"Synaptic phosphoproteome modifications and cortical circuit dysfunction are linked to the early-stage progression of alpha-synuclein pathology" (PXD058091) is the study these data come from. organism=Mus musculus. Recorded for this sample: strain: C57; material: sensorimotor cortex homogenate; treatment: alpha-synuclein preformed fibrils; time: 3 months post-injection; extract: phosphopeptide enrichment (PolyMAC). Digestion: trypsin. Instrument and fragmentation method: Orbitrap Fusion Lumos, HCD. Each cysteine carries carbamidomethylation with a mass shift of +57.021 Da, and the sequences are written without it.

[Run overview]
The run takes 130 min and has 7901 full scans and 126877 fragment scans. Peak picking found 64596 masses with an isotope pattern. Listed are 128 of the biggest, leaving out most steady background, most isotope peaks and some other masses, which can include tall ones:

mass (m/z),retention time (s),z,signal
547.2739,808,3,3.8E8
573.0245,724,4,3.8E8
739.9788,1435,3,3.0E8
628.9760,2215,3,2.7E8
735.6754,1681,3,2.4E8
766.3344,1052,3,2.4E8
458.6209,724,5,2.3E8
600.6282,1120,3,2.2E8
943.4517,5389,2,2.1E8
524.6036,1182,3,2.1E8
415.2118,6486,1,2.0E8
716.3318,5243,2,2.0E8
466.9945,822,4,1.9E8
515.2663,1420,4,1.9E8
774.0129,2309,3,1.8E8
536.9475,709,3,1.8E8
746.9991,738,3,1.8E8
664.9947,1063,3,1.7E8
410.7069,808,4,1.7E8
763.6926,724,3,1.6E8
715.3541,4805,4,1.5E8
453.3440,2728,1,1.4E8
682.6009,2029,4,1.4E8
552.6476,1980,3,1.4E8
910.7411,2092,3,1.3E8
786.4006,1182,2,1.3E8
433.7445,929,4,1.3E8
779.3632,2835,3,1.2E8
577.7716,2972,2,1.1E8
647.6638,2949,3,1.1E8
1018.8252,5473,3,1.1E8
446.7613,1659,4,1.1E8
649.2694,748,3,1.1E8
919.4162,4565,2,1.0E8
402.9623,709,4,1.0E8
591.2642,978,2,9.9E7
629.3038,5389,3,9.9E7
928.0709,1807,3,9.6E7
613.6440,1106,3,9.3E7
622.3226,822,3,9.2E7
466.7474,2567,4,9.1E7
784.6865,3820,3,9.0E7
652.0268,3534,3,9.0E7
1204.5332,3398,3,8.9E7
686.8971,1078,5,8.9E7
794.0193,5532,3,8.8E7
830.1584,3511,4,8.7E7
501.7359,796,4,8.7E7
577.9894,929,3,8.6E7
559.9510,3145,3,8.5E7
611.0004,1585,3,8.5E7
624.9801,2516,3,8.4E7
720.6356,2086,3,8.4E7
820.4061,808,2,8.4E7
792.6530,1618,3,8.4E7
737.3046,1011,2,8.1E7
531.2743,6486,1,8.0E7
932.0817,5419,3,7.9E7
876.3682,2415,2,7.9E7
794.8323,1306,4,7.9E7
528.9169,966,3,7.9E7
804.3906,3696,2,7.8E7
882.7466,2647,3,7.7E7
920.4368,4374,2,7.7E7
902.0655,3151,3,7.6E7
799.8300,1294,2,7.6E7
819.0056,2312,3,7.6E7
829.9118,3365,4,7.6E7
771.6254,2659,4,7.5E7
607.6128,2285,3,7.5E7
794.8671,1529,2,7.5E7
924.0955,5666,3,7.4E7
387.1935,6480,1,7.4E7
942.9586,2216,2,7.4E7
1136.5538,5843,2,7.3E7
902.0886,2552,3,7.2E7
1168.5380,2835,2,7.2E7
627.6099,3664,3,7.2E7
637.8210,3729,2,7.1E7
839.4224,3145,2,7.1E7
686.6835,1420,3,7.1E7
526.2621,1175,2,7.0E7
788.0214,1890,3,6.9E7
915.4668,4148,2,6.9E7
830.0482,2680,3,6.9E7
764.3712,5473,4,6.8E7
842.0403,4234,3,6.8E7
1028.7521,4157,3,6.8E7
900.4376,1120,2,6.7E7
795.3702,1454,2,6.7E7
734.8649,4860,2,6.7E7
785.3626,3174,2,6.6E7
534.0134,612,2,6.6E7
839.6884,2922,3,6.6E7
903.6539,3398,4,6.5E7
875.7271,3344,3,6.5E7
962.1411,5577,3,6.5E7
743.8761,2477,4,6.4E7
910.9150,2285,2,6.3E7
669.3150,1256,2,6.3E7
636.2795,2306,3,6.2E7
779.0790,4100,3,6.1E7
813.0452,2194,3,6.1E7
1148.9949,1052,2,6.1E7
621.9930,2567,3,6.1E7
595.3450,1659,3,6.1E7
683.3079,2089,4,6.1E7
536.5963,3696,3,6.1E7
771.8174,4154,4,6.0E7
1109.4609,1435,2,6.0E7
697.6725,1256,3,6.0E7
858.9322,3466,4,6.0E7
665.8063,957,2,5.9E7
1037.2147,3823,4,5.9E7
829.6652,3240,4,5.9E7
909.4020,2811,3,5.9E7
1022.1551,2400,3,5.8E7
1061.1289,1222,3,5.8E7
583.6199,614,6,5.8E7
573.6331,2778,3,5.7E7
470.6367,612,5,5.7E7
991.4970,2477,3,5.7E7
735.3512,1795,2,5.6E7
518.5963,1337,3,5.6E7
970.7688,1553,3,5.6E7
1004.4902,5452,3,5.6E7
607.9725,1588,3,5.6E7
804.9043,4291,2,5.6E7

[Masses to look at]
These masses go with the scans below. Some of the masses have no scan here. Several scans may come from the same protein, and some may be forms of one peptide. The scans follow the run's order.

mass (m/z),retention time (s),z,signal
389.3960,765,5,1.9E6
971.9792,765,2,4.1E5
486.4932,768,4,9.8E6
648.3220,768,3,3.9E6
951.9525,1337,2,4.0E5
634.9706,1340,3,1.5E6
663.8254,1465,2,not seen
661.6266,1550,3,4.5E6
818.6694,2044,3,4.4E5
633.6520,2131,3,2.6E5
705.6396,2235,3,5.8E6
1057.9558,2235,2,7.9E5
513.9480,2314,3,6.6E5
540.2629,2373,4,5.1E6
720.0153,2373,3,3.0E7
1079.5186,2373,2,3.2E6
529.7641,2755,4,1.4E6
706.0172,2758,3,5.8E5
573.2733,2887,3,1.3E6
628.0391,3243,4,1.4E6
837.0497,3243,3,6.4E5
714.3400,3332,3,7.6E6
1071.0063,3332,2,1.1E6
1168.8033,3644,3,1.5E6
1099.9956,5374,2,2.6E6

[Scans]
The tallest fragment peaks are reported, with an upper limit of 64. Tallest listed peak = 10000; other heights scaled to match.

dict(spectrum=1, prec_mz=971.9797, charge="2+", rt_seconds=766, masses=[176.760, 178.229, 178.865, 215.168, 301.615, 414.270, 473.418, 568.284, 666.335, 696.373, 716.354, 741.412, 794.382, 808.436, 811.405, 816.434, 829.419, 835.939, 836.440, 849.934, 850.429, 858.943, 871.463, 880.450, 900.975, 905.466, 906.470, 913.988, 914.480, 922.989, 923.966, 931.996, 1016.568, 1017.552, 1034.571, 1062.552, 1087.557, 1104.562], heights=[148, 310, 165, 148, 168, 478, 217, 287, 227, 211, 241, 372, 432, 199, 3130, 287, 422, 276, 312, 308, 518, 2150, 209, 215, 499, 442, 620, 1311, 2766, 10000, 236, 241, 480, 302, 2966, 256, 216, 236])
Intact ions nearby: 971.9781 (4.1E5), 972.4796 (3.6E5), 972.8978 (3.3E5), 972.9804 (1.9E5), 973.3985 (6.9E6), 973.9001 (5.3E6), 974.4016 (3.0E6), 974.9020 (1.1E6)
Top candidate: NVS[Phospho]ERKDHRPETPGIK (strong)
Source protein: PH and SEC7 domain-containing protein 3 (Psd3, Q2PFD7)
Peak labels: y4 414.270, b5-H3PO4 568.284, b6-H3PO4 696.373, b12-H3PO4^2 716.354, y7 741.412, b7-H3PO4 811.405, y14-H3PO4^2 816.434, b15-H3PO4^2 849.934, b15-H3PO4^2 iso1 850.429, parent-H3PO4^2 922.989, y9-H2O 1016.568, y9-NH3 1017.552, y9 1034.571, b9-H3PO4 1104.562

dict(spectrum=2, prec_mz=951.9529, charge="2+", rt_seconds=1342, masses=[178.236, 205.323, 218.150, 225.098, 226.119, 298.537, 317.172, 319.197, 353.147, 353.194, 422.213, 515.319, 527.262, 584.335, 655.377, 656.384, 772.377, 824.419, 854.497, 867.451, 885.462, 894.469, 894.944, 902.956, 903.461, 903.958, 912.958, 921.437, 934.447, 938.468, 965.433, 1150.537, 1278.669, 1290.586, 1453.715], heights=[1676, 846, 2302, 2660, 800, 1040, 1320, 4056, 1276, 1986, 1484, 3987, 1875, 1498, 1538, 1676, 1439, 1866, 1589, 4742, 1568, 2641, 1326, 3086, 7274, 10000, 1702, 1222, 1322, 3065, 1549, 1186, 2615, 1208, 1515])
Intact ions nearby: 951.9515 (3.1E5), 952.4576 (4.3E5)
Top candidate: KSHSSPSLNPDAS[Phospho]PVTAK (very strong)
Source protein: PH and SEC7 domain-containing protein 3 (Psd3, Q2PFD7)
Peak labels: y2 218.150, SH internal 225.098, y3 319.197, b3 353.194, b4-H2O 422.213, y5 515.319, b5 527.262, y6-H3PO4 584.335, y7-H3PO4 655.377, b8 824.419, y9-H3PO4 867.451, parent-H3PO4^2 902.956, b9-NH3 921.437, b9 938.468, y9 965.433, b11 1150.537, y13-H3PO4 1278.669

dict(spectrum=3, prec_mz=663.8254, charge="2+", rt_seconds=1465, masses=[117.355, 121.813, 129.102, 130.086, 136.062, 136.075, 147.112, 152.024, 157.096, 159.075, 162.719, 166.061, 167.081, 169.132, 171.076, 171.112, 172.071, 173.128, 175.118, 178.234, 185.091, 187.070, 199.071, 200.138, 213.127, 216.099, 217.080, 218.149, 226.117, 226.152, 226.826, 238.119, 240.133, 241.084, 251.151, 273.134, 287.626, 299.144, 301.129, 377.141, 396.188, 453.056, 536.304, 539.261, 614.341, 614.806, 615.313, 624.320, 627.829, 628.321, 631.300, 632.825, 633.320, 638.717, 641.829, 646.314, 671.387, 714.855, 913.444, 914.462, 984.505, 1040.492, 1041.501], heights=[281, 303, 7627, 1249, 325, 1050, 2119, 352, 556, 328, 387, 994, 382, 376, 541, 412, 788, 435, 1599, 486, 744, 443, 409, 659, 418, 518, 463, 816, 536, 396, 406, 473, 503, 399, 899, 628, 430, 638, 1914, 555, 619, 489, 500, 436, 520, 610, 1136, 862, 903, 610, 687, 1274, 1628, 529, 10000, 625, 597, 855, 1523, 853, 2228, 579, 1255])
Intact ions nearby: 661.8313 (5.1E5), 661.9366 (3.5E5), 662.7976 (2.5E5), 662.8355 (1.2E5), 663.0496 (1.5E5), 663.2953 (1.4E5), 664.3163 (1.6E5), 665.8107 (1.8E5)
Top candidate: none found

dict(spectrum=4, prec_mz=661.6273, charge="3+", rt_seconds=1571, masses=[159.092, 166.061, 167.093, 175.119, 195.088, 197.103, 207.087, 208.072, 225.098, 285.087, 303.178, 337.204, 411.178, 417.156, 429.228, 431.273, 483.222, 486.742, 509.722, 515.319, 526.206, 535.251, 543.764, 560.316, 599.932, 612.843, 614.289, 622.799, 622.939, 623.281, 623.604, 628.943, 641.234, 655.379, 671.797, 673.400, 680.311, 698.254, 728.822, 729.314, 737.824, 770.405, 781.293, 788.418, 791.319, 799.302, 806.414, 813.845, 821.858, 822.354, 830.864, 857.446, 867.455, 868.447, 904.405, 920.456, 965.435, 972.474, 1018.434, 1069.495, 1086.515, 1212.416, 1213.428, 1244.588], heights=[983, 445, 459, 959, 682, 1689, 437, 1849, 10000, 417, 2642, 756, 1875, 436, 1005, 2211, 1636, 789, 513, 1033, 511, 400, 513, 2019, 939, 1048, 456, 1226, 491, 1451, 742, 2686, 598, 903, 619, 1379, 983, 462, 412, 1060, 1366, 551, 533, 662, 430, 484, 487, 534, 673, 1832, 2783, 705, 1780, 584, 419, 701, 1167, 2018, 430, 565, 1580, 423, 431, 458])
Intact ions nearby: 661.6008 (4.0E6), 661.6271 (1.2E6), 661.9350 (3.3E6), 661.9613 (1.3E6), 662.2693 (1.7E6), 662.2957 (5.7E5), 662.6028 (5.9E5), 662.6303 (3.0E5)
Top candidate: KSHSS[Phospho]PSLNPDAS[Phospho]PVTAK (weak); alternatively KSHS[Phospho]SPSLNPDAS[Phospho]PVTAK (very weak); alternatively KSHSSPS[Phospho]LNPDAS[Phospho]PVTAK (very weak); alternatively KS[Phospho]HSSPSLNPDAS[Phospho]PVTAK (very weak)
Source protein: PH and SEC7 domain-containing protein 3 (Psd3, Q2PFD7)
Peak labels (best match): y9^2 483.222, b9^2 509.722, y5 515.319, y7-H3PO4 655.379, y13-NH3^2 680.311, y8-H3PO4 770.405, b8-H3PO4 806.414, y9-H3PO4 867.455, b9-H3PO4 920.456, y9 965.435, b9 1018.434

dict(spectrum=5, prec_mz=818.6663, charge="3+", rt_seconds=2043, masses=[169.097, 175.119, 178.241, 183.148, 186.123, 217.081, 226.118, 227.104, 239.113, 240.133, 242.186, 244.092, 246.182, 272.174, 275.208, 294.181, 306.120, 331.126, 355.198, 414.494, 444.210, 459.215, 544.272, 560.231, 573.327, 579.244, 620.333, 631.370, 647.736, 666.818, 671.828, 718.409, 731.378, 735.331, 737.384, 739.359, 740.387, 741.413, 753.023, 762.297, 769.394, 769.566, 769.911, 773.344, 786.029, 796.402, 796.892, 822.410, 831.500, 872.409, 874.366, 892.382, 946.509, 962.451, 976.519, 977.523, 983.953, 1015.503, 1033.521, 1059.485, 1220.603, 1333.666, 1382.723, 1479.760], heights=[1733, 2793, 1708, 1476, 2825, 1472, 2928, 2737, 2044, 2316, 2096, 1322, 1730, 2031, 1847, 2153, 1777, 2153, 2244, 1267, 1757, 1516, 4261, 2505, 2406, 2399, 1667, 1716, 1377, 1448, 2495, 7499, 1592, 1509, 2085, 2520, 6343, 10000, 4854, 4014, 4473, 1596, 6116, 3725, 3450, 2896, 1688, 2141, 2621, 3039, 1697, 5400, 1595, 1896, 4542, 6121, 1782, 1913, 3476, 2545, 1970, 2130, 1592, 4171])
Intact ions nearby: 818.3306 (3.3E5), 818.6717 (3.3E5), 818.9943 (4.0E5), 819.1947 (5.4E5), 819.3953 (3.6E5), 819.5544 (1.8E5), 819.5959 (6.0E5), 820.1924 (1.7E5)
Top candidate: DSGKGDSDFN[Deamidated]DS[Phospho]DSDISGDALKK (moderate); alternatively DSGKGDSDFNDS[Phospho]DSDISGDALKK with an M+1 precursor (very weak); alternatively DSGKGDSDFNDSDS[Phospho]DISGDALKK with an M+1 precursor (very weak)
Source protein: Protocadherin-8 (Pcdh8, Q7TSK3)
Peak labels (best match): y2 275.208, b6 560.231, y6 631.370, y13-H3PO4^2 666.818, y7 718.409, b8 762.297, y8 831.500, y9 946.509

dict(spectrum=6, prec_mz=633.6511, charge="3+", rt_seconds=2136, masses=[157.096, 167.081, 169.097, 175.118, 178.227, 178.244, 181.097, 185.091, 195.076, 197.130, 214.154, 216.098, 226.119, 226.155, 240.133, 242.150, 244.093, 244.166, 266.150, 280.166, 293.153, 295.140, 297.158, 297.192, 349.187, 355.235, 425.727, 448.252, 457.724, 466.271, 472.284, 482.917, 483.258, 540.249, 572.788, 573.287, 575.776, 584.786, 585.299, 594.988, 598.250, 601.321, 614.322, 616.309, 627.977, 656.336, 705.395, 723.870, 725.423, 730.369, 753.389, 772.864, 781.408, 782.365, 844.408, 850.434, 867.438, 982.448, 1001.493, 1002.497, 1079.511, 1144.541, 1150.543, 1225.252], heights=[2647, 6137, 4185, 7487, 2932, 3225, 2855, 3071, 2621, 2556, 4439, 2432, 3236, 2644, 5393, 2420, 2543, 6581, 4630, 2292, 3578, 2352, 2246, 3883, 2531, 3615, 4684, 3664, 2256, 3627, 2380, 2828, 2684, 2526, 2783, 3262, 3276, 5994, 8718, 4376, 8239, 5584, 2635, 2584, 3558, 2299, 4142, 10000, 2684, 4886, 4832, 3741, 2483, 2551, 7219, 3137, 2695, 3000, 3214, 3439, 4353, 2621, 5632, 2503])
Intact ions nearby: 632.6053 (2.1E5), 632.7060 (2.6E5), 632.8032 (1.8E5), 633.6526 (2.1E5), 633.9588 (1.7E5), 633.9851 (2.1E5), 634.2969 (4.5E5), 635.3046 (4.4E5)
Top candidate: QLLPAKS[Phospho]VDHEETPVR (very strong)
Source protein: Discoidin, CUB and LCCL domain-containing protein 2 (Dcbld2, Q91ZV3)
Peak labels: y1 175.118, a2 214.154, b2 242.150, PAK internal 297.192, b3 355.235, y4 472.284, y10-H3PO4^2 575.776, b10^2 585.299, y5 601.321, parent-NH3^3 627.977, y13-H3PO4^2 723.870, y6 730.369, y13^2 772.864, y7 867.438, y8 982.448, y10-H3PO4 1150.543

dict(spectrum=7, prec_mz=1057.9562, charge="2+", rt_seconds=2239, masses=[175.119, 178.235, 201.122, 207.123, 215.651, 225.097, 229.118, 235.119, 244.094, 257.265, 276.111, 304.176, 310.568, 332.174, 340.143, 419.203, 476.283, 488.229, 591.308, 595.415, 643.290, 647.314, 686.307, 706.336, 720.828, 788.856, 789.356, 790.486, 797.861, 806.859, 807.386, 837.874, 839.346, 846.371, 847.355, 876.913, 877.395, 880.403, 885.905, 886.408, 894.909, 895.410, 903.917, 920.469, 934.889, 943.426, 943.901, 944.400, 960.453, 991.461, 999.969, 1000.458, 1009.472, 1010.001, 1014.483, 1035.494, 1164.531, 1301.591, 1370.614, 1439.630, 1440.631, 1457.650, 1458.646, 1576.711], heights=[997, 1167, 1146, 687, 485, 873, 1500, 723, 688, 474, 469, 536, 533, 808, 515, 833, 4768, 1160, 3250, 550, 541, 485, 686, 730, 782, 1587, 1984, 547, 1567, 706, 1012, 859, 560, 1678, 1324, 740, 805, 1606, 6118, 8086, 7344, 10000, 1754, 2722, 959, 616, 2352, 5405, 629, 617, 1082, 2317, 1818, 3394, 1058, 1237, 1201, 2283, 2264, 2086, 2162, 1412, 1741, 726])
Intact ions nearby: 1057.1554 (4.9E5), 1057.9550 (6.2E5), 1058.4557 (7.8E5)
Top candidate: VEPPHSS[Phospho]HEDLTDDLSTR (very strong)
Source protein: Transmembrane protein 94 (Tmem94, Q7TSH8)
Peak labels: y1 175.119, a2 201.122, b2 229.118, PPH internal 332.174, PPHS internal 419.203, y4 476.283, y5 591.308, b6 647.314, y6 706.336, y14-H3PO4^2 797.861, y7 807.386, y16-H3PO4^2 894.909, y16-H3PO4^2 iso1 895.410, y8 920.469, y16-H2O^2 934.889, y16^2 943.901, y9 1035.494, y10 1164.531, y11 1301.591, y12-H3PO4 1370.614, y13-H3PO4 1457.650, y13-H3PO4 iso1 1458.646

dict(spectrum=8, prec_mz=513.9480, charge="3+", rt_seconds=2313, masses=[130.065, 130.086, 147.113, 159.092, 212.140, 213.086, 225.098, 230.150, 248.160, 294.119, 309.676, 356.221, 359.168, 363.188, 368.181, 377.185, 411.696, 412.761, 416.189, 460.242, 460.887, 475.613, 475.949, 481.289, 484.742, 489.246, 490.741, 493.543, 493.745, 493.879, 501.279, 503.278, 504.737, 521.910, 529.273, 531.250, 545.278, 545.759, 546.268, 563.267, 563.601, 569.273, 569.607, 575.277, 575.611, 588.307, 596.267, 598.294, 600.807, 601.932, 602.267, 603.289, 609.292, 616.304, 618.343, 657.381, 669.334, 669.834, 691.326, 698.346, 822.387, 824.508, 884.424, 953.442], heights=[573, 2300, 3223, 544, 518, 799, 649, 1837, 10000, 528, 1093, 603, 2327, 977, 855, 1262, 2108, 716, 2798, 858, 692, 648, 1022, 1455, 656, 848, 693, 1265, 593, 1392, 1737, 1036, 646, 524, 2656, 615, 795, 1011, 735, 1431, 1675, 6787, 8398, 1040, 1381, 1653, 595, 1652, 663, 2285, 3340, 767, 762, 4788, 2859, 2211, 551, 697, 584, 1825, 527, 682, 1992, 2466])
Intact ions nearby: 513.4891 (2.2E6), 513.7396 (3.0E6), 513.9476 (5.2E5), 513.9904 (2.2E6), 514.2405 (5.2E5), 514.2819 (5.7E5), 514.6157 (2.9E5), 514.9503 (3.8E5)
Top candidate: KFS[Phospho]RPLLPATTTK (strong)
Source protein: PH and SEC7 domain-containing protein 3 (Psd3, Q2PFD7)
Peak labels: y1-NH3 130.086, y1 147.113, b3-H2O^2 213.086, y2-H2O 230.150, y2 248.160, y6^2 309.676, b6-H3PO4^2 356.221, b7-H3PO4^2 412.761, parent-H3PO4^3 481.289, b8-H2O^2 501.279, y5-H2O 503.278, y6 618.343, y12-H3PO4^2 657.381, b7-H3PO4 824.508

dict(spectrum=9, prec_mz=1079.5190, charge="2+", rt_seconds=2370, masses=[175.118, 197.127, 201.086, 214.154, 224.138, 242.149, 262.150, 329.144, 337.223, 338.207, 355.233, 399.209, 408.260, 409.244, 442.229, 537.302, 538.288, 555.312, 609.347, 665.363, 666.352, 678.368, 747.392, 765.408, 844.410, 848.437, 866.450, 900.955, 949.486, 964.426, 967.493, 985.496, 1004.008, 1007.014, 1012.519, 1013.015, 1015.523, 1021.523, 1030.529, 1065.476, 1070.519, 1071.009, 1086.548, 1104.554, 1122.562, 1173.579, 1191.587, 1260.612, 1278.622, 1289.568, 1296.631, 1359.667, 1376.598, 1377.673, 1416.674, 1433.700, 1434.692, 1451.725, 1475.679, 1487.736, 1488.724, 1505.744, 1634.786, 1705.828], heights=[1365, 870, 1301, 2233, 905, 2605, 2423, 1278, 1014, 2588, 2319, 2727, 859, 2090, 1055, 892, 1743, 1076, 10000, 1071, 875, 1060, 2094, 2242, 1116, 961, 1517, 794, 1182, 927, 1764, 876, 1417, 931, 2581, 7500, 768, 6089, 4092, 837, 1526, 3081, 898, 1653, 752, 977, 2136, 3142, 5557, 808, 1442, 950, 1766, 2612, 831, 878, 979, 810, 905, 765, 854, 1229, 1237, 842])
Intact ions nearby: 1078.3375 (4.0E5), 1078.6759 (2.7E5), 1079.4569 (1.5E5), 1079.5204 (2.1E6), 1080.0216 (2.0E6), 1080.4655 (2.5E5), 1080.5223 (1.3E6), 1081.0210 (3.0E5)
Top candidate: QLLAEQVSSHTTSS[Phospho]PLHSR (very strong)
Source protein: Syntaxin-16 (Stx16, Q8BVI5)
Peak labels: y1 175.118, AE internal 201.086, a2 214.154, b2-H2O 224.138, b2 242.149, y2 262.150, AEQ internal 329.144, b3-H2O 337.223, b3-NH3 338.207, b3 355.233, y3 399.209, b4-H2O 408.260, b4-NH3 409.244, LAEQ internal 442.229, b5-H2O 537.302, b5-NH3 538.288, b5 555.312, y5 609.347, b6-H2O 665.363, b6-NH3 666.352, y6-H3PO4 678.368, b7-NH3 765.408, y8-H3PO4 866.450, y8 964.426, y9-H3PO4 967.493, parent-H3PO4^2 1030.529, y9 1065.476, parent-H2O^2 1070.519, parent-NH3^2 1071.009, y10-H3PO4 1104.554, y11-H3PO4 1191.587, b12-NH3 1278.622, y11 1289.568, y12 1376.598, y13-H3PO4 1377.673, b14-H3PO4 1451.725, y13 1475.679, y14-H3PO4 1505.744, y15-H3PO4 1634.786, y16-H3PO4 1705.828

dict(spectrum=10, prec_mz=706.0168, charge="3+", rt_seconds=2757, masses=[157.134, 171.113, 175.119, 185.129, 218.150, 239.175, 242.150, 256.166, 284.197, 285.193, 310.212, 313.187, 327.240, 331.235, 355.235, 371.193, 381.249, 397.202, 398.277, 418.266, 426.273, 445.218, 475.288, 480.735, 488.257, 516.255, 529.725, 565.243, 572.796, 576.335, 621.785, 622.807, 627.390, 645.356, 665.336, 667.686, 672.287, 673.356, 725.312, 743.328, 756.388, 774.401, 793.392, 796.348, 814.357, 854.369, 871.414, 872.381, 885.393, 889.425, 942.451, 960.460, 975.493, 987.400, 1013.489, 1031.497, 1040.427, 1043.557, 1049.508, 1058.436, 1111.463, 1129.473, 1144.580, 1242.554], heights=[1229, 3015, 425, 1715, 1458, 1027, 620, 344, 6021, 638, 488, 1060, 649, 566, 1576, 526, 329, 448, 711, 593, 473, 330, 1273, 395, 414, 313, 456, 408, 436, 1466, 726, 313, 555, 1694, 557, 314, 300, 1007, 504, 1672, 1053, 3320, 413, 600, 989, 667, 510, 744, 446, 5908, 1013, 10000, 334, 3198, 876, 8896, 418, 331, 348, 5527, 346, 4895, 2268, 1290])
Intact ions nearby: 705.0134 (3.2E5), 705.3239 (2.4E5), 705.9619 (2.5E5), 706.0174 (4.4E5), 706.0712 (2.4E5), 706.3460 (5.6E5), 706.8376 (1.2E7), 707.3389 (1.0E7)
Top candidate: IEREHQIS[Phospho]PGDFPNLKR (strong)
Source protein: EH domain-containing protein 3 (Ehd3, Q9QXY6)
Peak labels: y1 175.119, b6^2 397.202, b8-H3PO4^2 488.257, b11-H3PO4^2 622.807, y5 627.390, b5 665.336, parent-H3PO4^3 673.356, b6 793.392, b8-H3PO4 975.493, y9 1043.557

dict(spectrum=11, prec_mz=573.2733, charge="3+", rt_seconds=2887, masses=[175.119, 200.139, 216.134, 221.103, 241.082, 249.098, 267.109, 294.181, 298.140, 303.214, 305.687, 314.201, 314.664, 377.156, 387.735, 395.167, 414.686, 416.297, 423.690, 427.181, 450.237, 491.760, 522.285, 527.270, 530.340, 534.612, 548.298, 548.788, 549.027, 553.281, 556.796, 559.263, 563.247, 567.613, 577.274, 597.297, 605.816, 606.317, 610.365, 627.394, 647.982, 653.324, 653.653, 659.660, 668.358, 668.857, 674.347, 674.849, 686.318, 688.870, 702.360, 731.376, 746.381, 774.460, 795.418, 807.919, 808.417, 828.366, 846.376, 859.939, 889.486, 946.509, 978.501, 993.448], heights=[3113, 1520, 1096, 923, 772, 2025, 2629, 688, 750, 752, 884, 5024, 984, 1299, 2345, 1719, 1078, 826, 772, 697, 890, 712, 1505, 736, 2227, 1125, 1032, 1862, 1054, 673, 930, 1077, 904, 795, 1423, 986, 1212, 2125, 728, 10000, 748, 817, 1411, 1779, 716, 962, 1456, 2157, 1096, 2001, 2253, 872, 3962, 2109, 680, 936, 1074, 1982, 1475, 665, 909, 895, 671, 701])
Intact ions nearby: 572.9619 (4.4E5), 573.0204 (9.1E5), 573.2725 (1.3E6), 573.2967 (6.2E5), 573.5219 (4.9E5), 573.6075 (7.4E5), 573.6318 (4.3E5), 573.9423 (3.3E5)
Against scan 10, the neutral mass is about 398.23 Da lighter. Recurring here: scan 10's y1 and y5. Moved by the same mass: scan 10's b5 to 267.109 (b2 here), b6 to 395.167 (b3 here).
Top candidate: EHQIS[Phospho]PGDFPNLKR (very strong)
Source protein: EH domain-containing protein 3 (Ehd3, Q9QXY6)
Peak labels: y1 175.119, y3-NH3^2 200.139, b2-H2O 249.098, b2 267.109, y2 303.214, y5-NH3^2 305.687, y5^2 314.201, b3-H2O 377.156, y6^2 387.735, b3 395.167, y3 416.297, b8-H3PO4^2 423.690, y9^2 522.285, y4 530.340, y10-H3PO4^2 556.796, b5-H3PO4 577.274, y5-NH3 610.365, y5 627.394, y11-H2O^2 653.324, y6 774.460, b8-H3PO4 846.376, y7 889.486, y8 946.509, b9-H3PO4 993.448

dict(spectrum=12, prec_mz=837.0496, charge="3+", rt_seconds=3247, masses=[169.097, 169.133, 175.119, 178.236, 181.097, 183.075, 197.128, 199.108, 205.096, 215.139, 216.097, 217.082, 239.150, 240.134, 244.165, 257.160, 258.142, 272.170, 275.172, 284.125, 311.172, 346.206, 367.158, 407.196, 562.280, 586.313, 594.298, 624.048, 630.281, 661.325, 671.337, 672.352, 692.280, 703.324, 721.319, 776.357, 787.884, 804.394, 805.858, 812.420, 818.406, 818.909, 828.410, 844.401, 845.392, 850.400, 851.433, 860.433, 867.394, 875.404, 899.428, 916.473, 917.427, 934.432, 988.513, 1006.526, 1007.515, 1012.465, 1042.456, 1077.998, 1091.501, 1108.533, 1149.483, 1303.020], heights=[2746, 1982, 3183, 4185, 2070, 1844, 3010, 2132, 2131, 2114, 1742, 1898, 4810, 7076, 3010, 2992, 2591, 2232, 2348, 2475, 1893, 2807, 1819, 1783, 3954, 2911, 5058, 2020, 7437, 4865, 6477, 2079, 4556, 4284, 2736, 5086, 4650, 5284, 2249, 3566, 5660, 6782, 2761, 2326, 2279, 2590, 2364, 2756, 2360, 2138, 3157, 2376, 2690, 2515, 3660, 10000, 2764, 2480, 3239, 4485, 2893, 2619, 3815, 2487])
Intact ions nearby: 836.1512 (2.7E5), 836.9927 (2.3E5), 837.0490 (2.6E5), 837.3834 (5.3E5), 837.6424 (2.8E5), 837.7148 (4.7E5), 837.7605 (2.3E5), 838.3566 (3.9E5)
Top candidate: KQAFDADPCRFS[Phospho]PPHLTDAQK (strong)
Source protein: Rho GTPase-activating protein 20 (Arhgap20, Q6IFT4)
Peak labels: b2-H2O 239.150, b2-NH3 240.134, b2 257.160, y2-NH3 258.142, y2 275.172, b3-NH3 311.172, y3 346.206, y5 562.280, b6 661.325, b12-H3PO4^2 703.324, b7 776.357, parent-H3PO4^3 804.394, y7 812.420, y14-H3PO4^2 818.406, y14-H3PO4^2 iso1 818.909, y14^2 867.394, y9-H2O 988.513, y9 1006.526, y19-H3PO4^2 1077.998

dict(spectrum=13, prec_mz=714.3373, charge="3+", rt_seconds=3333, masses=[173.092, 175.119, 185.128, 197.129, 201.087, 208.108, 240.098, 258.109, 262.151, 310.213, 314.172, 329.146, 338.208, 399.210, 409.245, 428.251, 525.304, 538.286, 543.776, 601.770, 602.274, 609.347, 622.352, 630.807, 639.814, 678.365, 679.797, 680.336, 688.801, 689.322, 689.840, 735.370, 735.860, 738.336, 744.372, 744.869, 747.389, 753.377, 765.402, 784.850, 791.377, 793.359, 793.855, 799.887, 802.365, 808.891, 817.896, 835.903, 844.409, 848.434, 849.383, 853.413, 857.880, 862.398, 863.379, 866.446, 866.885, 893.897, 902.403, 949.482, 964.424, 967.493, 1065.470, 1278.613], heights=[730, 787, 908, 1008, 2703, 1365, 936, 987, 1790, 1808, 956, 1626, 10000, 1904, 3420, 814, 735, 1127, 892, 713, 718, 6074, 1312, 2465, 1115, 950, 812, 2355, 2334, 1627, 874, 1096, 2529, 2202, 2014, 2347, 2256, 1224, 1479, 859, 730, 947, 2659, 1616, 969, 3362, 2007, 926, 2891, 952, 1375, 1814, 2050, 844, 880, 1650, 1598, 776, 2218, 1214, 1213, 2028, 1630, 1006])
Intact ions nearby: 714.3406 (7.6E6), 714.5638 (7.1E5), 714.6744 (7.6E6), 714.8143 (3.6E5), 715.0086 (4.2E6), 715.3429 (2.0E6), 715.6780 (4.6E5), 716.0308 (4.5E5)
Relative to scan 9, this peptide measures about 17.03 Da lighter. Shared peaks include that scan's y1, y2, y3, y5, y8 and y9. Shifted by that mass: scan 9's b3 to 338.208, b5 to 538.286.
Top candidate: [Gln->pyro-Glu]-QLLAEQVSSHTTSS[Phospho]PLHSR (strong); alternatively [Gln->pyro-Glu]-QLLAEQVSSHTT[Phospho]SSPLHSR (very weak)
Source protein: Syntaxin-16 (Stx16, Q8BVI5)
Peak labels (best match): AE-CO internal 173.092, y1 175.119, LA internal 185.128, a2 197.129, AE internal 201.087, EQ-H2O internal 240.098, EQ internal 258.109, y2 262.151, a3 310.213, LAE internal 314.172, AEQ internal 329.146, b3 338.208, y3 399.210, b4 409.245, b5 538.286, y10^2 601.770, y10^2 iso1 602.274, y5 609.347, b12^2 639.814, y6-H3PO4 678.365, y12-H2O^2 679.797, y12^2 688.801, y13^2 738.336, y14-H3PO4^2 753.377, y14-H2O^2 793.359, y14-NH3^2 793.855, y14^2 802.365, y15-H3PO4^2 817.896, y16-H3PO4^2 853.413, y15-H2O^2 857.880, y7 863.379, y8-H3PO4 866.446, y15^2 866.885, y16-NH3^2 893.897, y16^2 902.403, y8 964.424, y9-H3PO4 967.493, y9 1065.470

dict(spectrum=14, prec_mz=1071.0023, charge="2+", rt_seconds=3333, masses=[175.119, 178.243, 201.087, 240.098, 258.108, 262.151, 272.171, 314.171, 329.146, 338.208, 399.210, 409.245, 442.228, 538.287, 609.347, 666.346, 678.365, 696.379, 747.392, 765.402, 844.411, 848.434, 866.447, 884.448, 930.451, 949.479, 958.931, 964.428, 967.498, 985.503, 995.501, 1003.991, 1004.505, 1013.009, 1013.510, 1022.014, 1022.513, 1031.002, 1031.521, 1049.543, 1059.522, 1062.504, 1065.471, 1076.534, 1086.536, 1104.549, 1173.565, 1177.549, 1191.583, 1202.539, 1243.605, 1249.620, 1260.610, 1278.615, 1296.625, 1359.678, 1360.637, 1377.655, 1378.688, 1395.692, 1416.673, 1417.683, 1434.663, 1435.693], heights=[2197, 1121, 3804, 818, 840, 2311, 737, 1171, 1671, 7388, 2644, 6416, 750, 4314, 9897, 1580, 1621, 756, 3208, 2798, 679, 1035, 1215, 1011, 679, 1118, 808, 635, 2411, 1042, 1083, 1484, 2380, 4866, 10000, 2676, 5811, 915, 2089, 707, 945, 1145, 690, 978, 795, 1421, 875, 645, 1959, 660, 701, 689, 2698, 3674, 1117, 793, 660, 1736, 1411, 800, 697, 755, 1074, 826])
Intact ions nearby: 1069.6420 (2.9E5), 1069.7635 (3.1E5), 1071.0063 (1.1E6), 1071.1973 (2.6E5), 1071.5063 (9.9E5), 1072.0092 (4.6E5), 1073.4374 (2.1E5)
Same neutral mass as scan 13, in a different charge state and at about the same time. A modification may sit on another residue here, which would move the fragments between the two sites. The peaks in common include scan 13's b4, b5, y1, y2, y3, y5, y8 and y9.
Top candidate: [Gln->pyro-Glu]-QLLAEQVSSHTT[Phospho]SSPLHSR (moderate); alternatively [Gln->pyro-Glu]-QLLAEQVSSHTTSS[Phospho]PLHSR (very weak); alternatively [Gln->pyro-Glu]-QLLAEQVSSHT[Phospho]TSSPLHSR (very weak); alternatively [Gln->pyro-Glu]-QLLAEQVSSHTTS[Phospho]SPLHSR (very weak)
Source protein: Syntaxin-16 (Stx16, Q8BVI5)
Peak labels (best match): y1 175.119, AE internal 201.087, EQ-H2O internal 240.098, EQ internal 258.108, y2 262.151, LAE internal 314.171, AEQ internal 329.146, b3 338.208, y3 399.210, b4 409.245, LAEQ internal 442.228, b5 538.287, y5 609.347, b6 666.346, y6-H2O 678.365, y6 696.379, y8-H3PO4 866.447, y8 964.428, y9-H3PO4 967.498, parent-H3PO4^2 1022.014, parent-H3PO4^2 iso1 1022.513, y9 1065.471, b10 1076.534, y10-H3PO4 1104.549, y11-H3PO4 1191.583, y10 1202.539, y12-H3PO4 1278.615

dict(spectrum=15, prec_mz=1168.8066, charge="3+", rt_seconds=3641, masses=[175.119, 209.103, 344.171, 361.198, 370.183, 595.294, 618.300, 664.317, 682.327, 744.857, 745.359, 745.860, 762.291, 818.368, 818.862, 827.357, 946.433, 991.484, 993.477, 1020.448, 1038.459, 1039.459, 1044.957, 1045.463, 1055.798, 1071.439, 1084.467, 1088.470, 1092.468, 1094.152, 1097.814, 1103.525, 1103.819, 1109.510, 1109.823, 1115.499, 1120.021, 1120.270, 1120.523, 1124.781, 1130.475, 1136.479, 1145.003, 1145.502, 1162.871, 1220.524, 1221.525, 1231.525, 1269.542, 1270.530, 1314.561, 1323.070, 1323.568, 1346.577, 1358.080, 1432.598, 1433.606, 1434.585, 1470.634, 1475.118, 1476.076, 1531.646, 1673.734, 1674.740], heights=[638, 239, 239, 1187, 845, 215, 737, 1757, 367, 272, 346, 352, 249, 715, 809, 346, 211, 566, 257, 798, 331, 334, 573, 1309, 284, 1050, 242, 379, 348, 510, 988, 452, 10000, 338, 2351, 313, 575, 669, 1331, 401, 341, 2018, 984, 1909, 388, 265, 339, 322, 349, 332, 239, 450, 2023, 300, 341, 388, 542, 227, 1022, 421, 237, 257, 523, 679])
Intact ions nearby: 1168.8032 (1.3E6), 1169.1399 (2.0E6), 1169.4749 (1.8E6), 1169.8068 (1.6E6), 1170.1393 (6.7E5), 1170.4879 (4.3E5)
Top candidate: S[Phospho]GSRPQS[Phospho]PSGDAESRGDAAVYCYQAEAGEWR (moderate); alternatively SGS[Phospho]RPQS[Phospho]PSGDAESRGDAAVYCYQAEAGEWR (very weak); alternatively S[Phospho]GSRPQSPS[Phospho]GDAESRGDAAVYCYQAEAGEWR (very weak)
Source protein: Kelch repeat and BTB domain-containing protein 11 (Kbtbd11, Q8BNW9)
Peak labels (best match): y1 175.119, y2-NH3 344.171, y2 361.198, b4-H3PO4 370.183, b6-H3PO4 595.294, y5 618.300, b7-H3PO4 762.291, y7 818.368, y8 946.433, y18^2 1044.957, y18^2 iso1 1045.463, y9-NH3 1092.468, y9 1109.510, y20-NH3^2 1136.479, y20^2 1145.003, y20^2 iso1 1145.502, y10 1269.542, y24-NH3^2 1314.561, y24^2 1323.070, y11 1432.598, y11 iso1 1433.606, y12 1531.646, y14 1673.734, y14 iso1 1674.740

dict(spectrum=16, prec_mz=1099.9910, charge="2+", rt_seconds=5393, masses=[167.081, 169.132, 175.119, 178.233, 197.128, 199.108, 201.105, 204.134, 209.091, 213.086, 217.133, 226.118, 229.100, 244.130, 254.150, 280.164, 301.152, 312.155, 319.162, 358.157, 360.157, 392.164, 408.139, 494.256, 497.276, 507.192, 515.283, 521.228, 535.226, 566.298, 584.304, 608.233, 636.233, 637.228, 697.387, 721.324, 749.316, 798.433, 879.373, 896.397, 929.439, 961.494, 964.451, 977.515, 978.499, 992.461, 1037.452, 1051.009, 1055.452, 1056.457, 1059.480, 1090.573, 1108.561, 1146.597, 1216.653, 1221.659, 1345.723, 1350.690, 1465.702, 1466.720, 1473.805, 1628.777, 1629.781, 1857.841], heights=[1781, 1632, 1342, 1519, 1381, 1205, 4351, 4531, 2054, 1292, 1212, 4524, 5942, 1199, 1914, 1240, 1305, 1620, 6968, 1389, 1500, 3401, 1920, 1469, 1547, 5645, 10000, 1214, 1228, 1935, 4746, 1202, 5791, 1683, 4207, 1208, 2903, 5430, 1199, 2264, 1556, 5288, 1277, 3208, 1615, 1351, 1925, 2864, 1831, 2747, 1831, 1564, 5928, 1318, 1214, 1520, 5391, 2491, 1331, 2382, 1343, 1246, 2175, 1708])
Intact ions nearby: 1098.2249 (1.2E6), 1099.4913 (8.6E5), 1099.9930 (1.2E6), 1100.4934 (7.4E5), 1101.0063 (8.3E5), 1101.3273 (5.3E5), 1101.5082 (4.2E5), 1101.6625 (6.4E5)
Top candidate: DKPMYDEIFYTLS[Phospho]PVDGK with an M+1 precursor (very strong)
Source protein: EH domain-containing protein 3 (Ehd3, Q9QXY6)
Peak labels: PV-CO internal 169.132, PV internal 197.128, PM-CO internal 201.105, y2 204.134, b2-H2O 226.118, PM internal 229.100, b2 244.130, y3-H2O 301.152, PVD internal 312.155, y3 319.162, PMY internal 392.164, YDE internal 408.139, y5-H2O 497.276, PMYD internal 507.192, y5 515.283, YDEI internal 521.228, y6-H3PO4 584.304, PMYDE internal 636.233, y7-H3PO4 697.387, PMYDEI internal 749.316, y8-H3PO4 798.433, y9-H3PO4 961.494, y9 1059.480, y10-H3PO4 1108.561, y11-H3PO4 1221.659, y12-H3PO4 1350.690, y14-H3PO4 1628.777, y14-H3PO4 iso1 1629.781

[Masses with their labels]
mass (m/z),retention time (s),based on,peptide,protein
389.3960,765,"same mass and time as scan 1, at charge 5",NVS[Phospho]ERKDHRPETPGIK,Psd3
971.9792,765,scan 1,NVS[Phospho]ERKDHRPETPGIK,Psd3
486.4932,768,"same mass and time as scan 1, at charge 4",NVS[Phospho]ERKDHRPETPGIK,Psd3
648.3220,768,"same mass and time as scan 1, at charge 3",NVS[Phospho]ERKDHRPETPGIK,Psd3
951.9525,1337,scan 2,KSHSSPSLNPDAS[Phospho]PVTAK,Psd3
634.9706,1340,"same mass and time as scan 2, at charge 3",KSHSSPSLNPDAS[Phospho]PVTAK,Psd3
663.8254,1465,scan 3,unknown,-
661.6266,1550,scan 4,KSHSS[Phospho]PSLNPDAS[Phospho]PVTAK (site uncertain),Psd3
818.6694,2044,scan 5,DSGKGDSDFN[Deamidated]DS[Phospho]DSDISGDALKK (modification uncertain),Pcdh8
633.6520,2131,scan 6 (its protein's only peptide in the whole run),QLLPAKS[Phospho]VDHEETPVR,Dcbld2 (rests on one peptide)
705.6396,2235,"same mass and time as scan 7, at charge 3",VEPPHSS[Phospho]HEDLTDDLSTR,Tmem94
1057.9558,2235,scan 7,VEPPHSS[Phospho]HEDLTDDLSTR,Tmem94
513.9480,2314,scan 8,KFS[Phospho]RPLLPATTTK,Psd3
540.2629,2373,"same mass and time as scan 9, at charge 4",QLLAEQVSSHTTSS[Phospho]PLHSR,Stx16
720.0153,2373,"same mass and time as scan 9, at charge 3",QLLAEQVSSHTTSS[Phospho]PLHSR,Stx16
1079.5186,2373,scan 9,QLLAEQVSSHTTSS[Phospho]PLHSR,Stx16
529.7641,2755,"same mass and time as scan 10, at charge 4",IEREHQIS[Phospho]PGDFPNLKR,Ehd3
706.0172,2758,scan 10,IEREHQIS[Phospho]PGDFPNLKR,Ehd3
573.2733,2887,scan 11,EHQIS[Phospho]PGDFPNLKR,Ehd3
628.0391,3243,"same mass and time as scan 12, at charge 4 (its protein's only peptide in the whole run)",KQAFDADPCRFS[Phospho]PPHLTDAQK,Arhgap20 (rests on one peptide)
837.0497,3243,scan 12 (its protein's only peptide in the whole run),KQAFDADPCRFS[Phospho]PPHLTDAQK,Arhgap20 (rests on one peptide)
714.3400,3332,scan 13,[Gln->pyro-Glu]-QLLAEQVSSHTTSS[Phospho]PLHSR (site uncertain),Stx16
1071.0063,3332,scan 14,[Gln->pyro-Glu]-QLLAEQVSSHTT[Phospho]SSPLHSR (site uncertain),Stx16
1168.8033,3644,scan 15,S[Phospho]GSRPQS[Phospho]PSGDAESRGDAAVYCYQAEAGEWR (site uncertain),Kbtbd11
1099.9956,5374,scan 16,DKPMYDEIFYTLS[Phospho]PVDGK with an M+1 precursor,Ehd3

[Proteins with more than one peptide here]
- Scans 1, 2, 4 and 8: 3 peptides of PH and SEC7 domain-containing protein 3 (Psd3, Q2PFD7). These scans cover residues 903-915, 997-1014 and 1018-1033 of its 1037 residues.
- Scans 10, 11 and 16: 3 peptides of EH domain-containing protein 3 (Ehd3, Q9QXY6). These scans cover residues 342-358 and 444-461 of its 535 residues.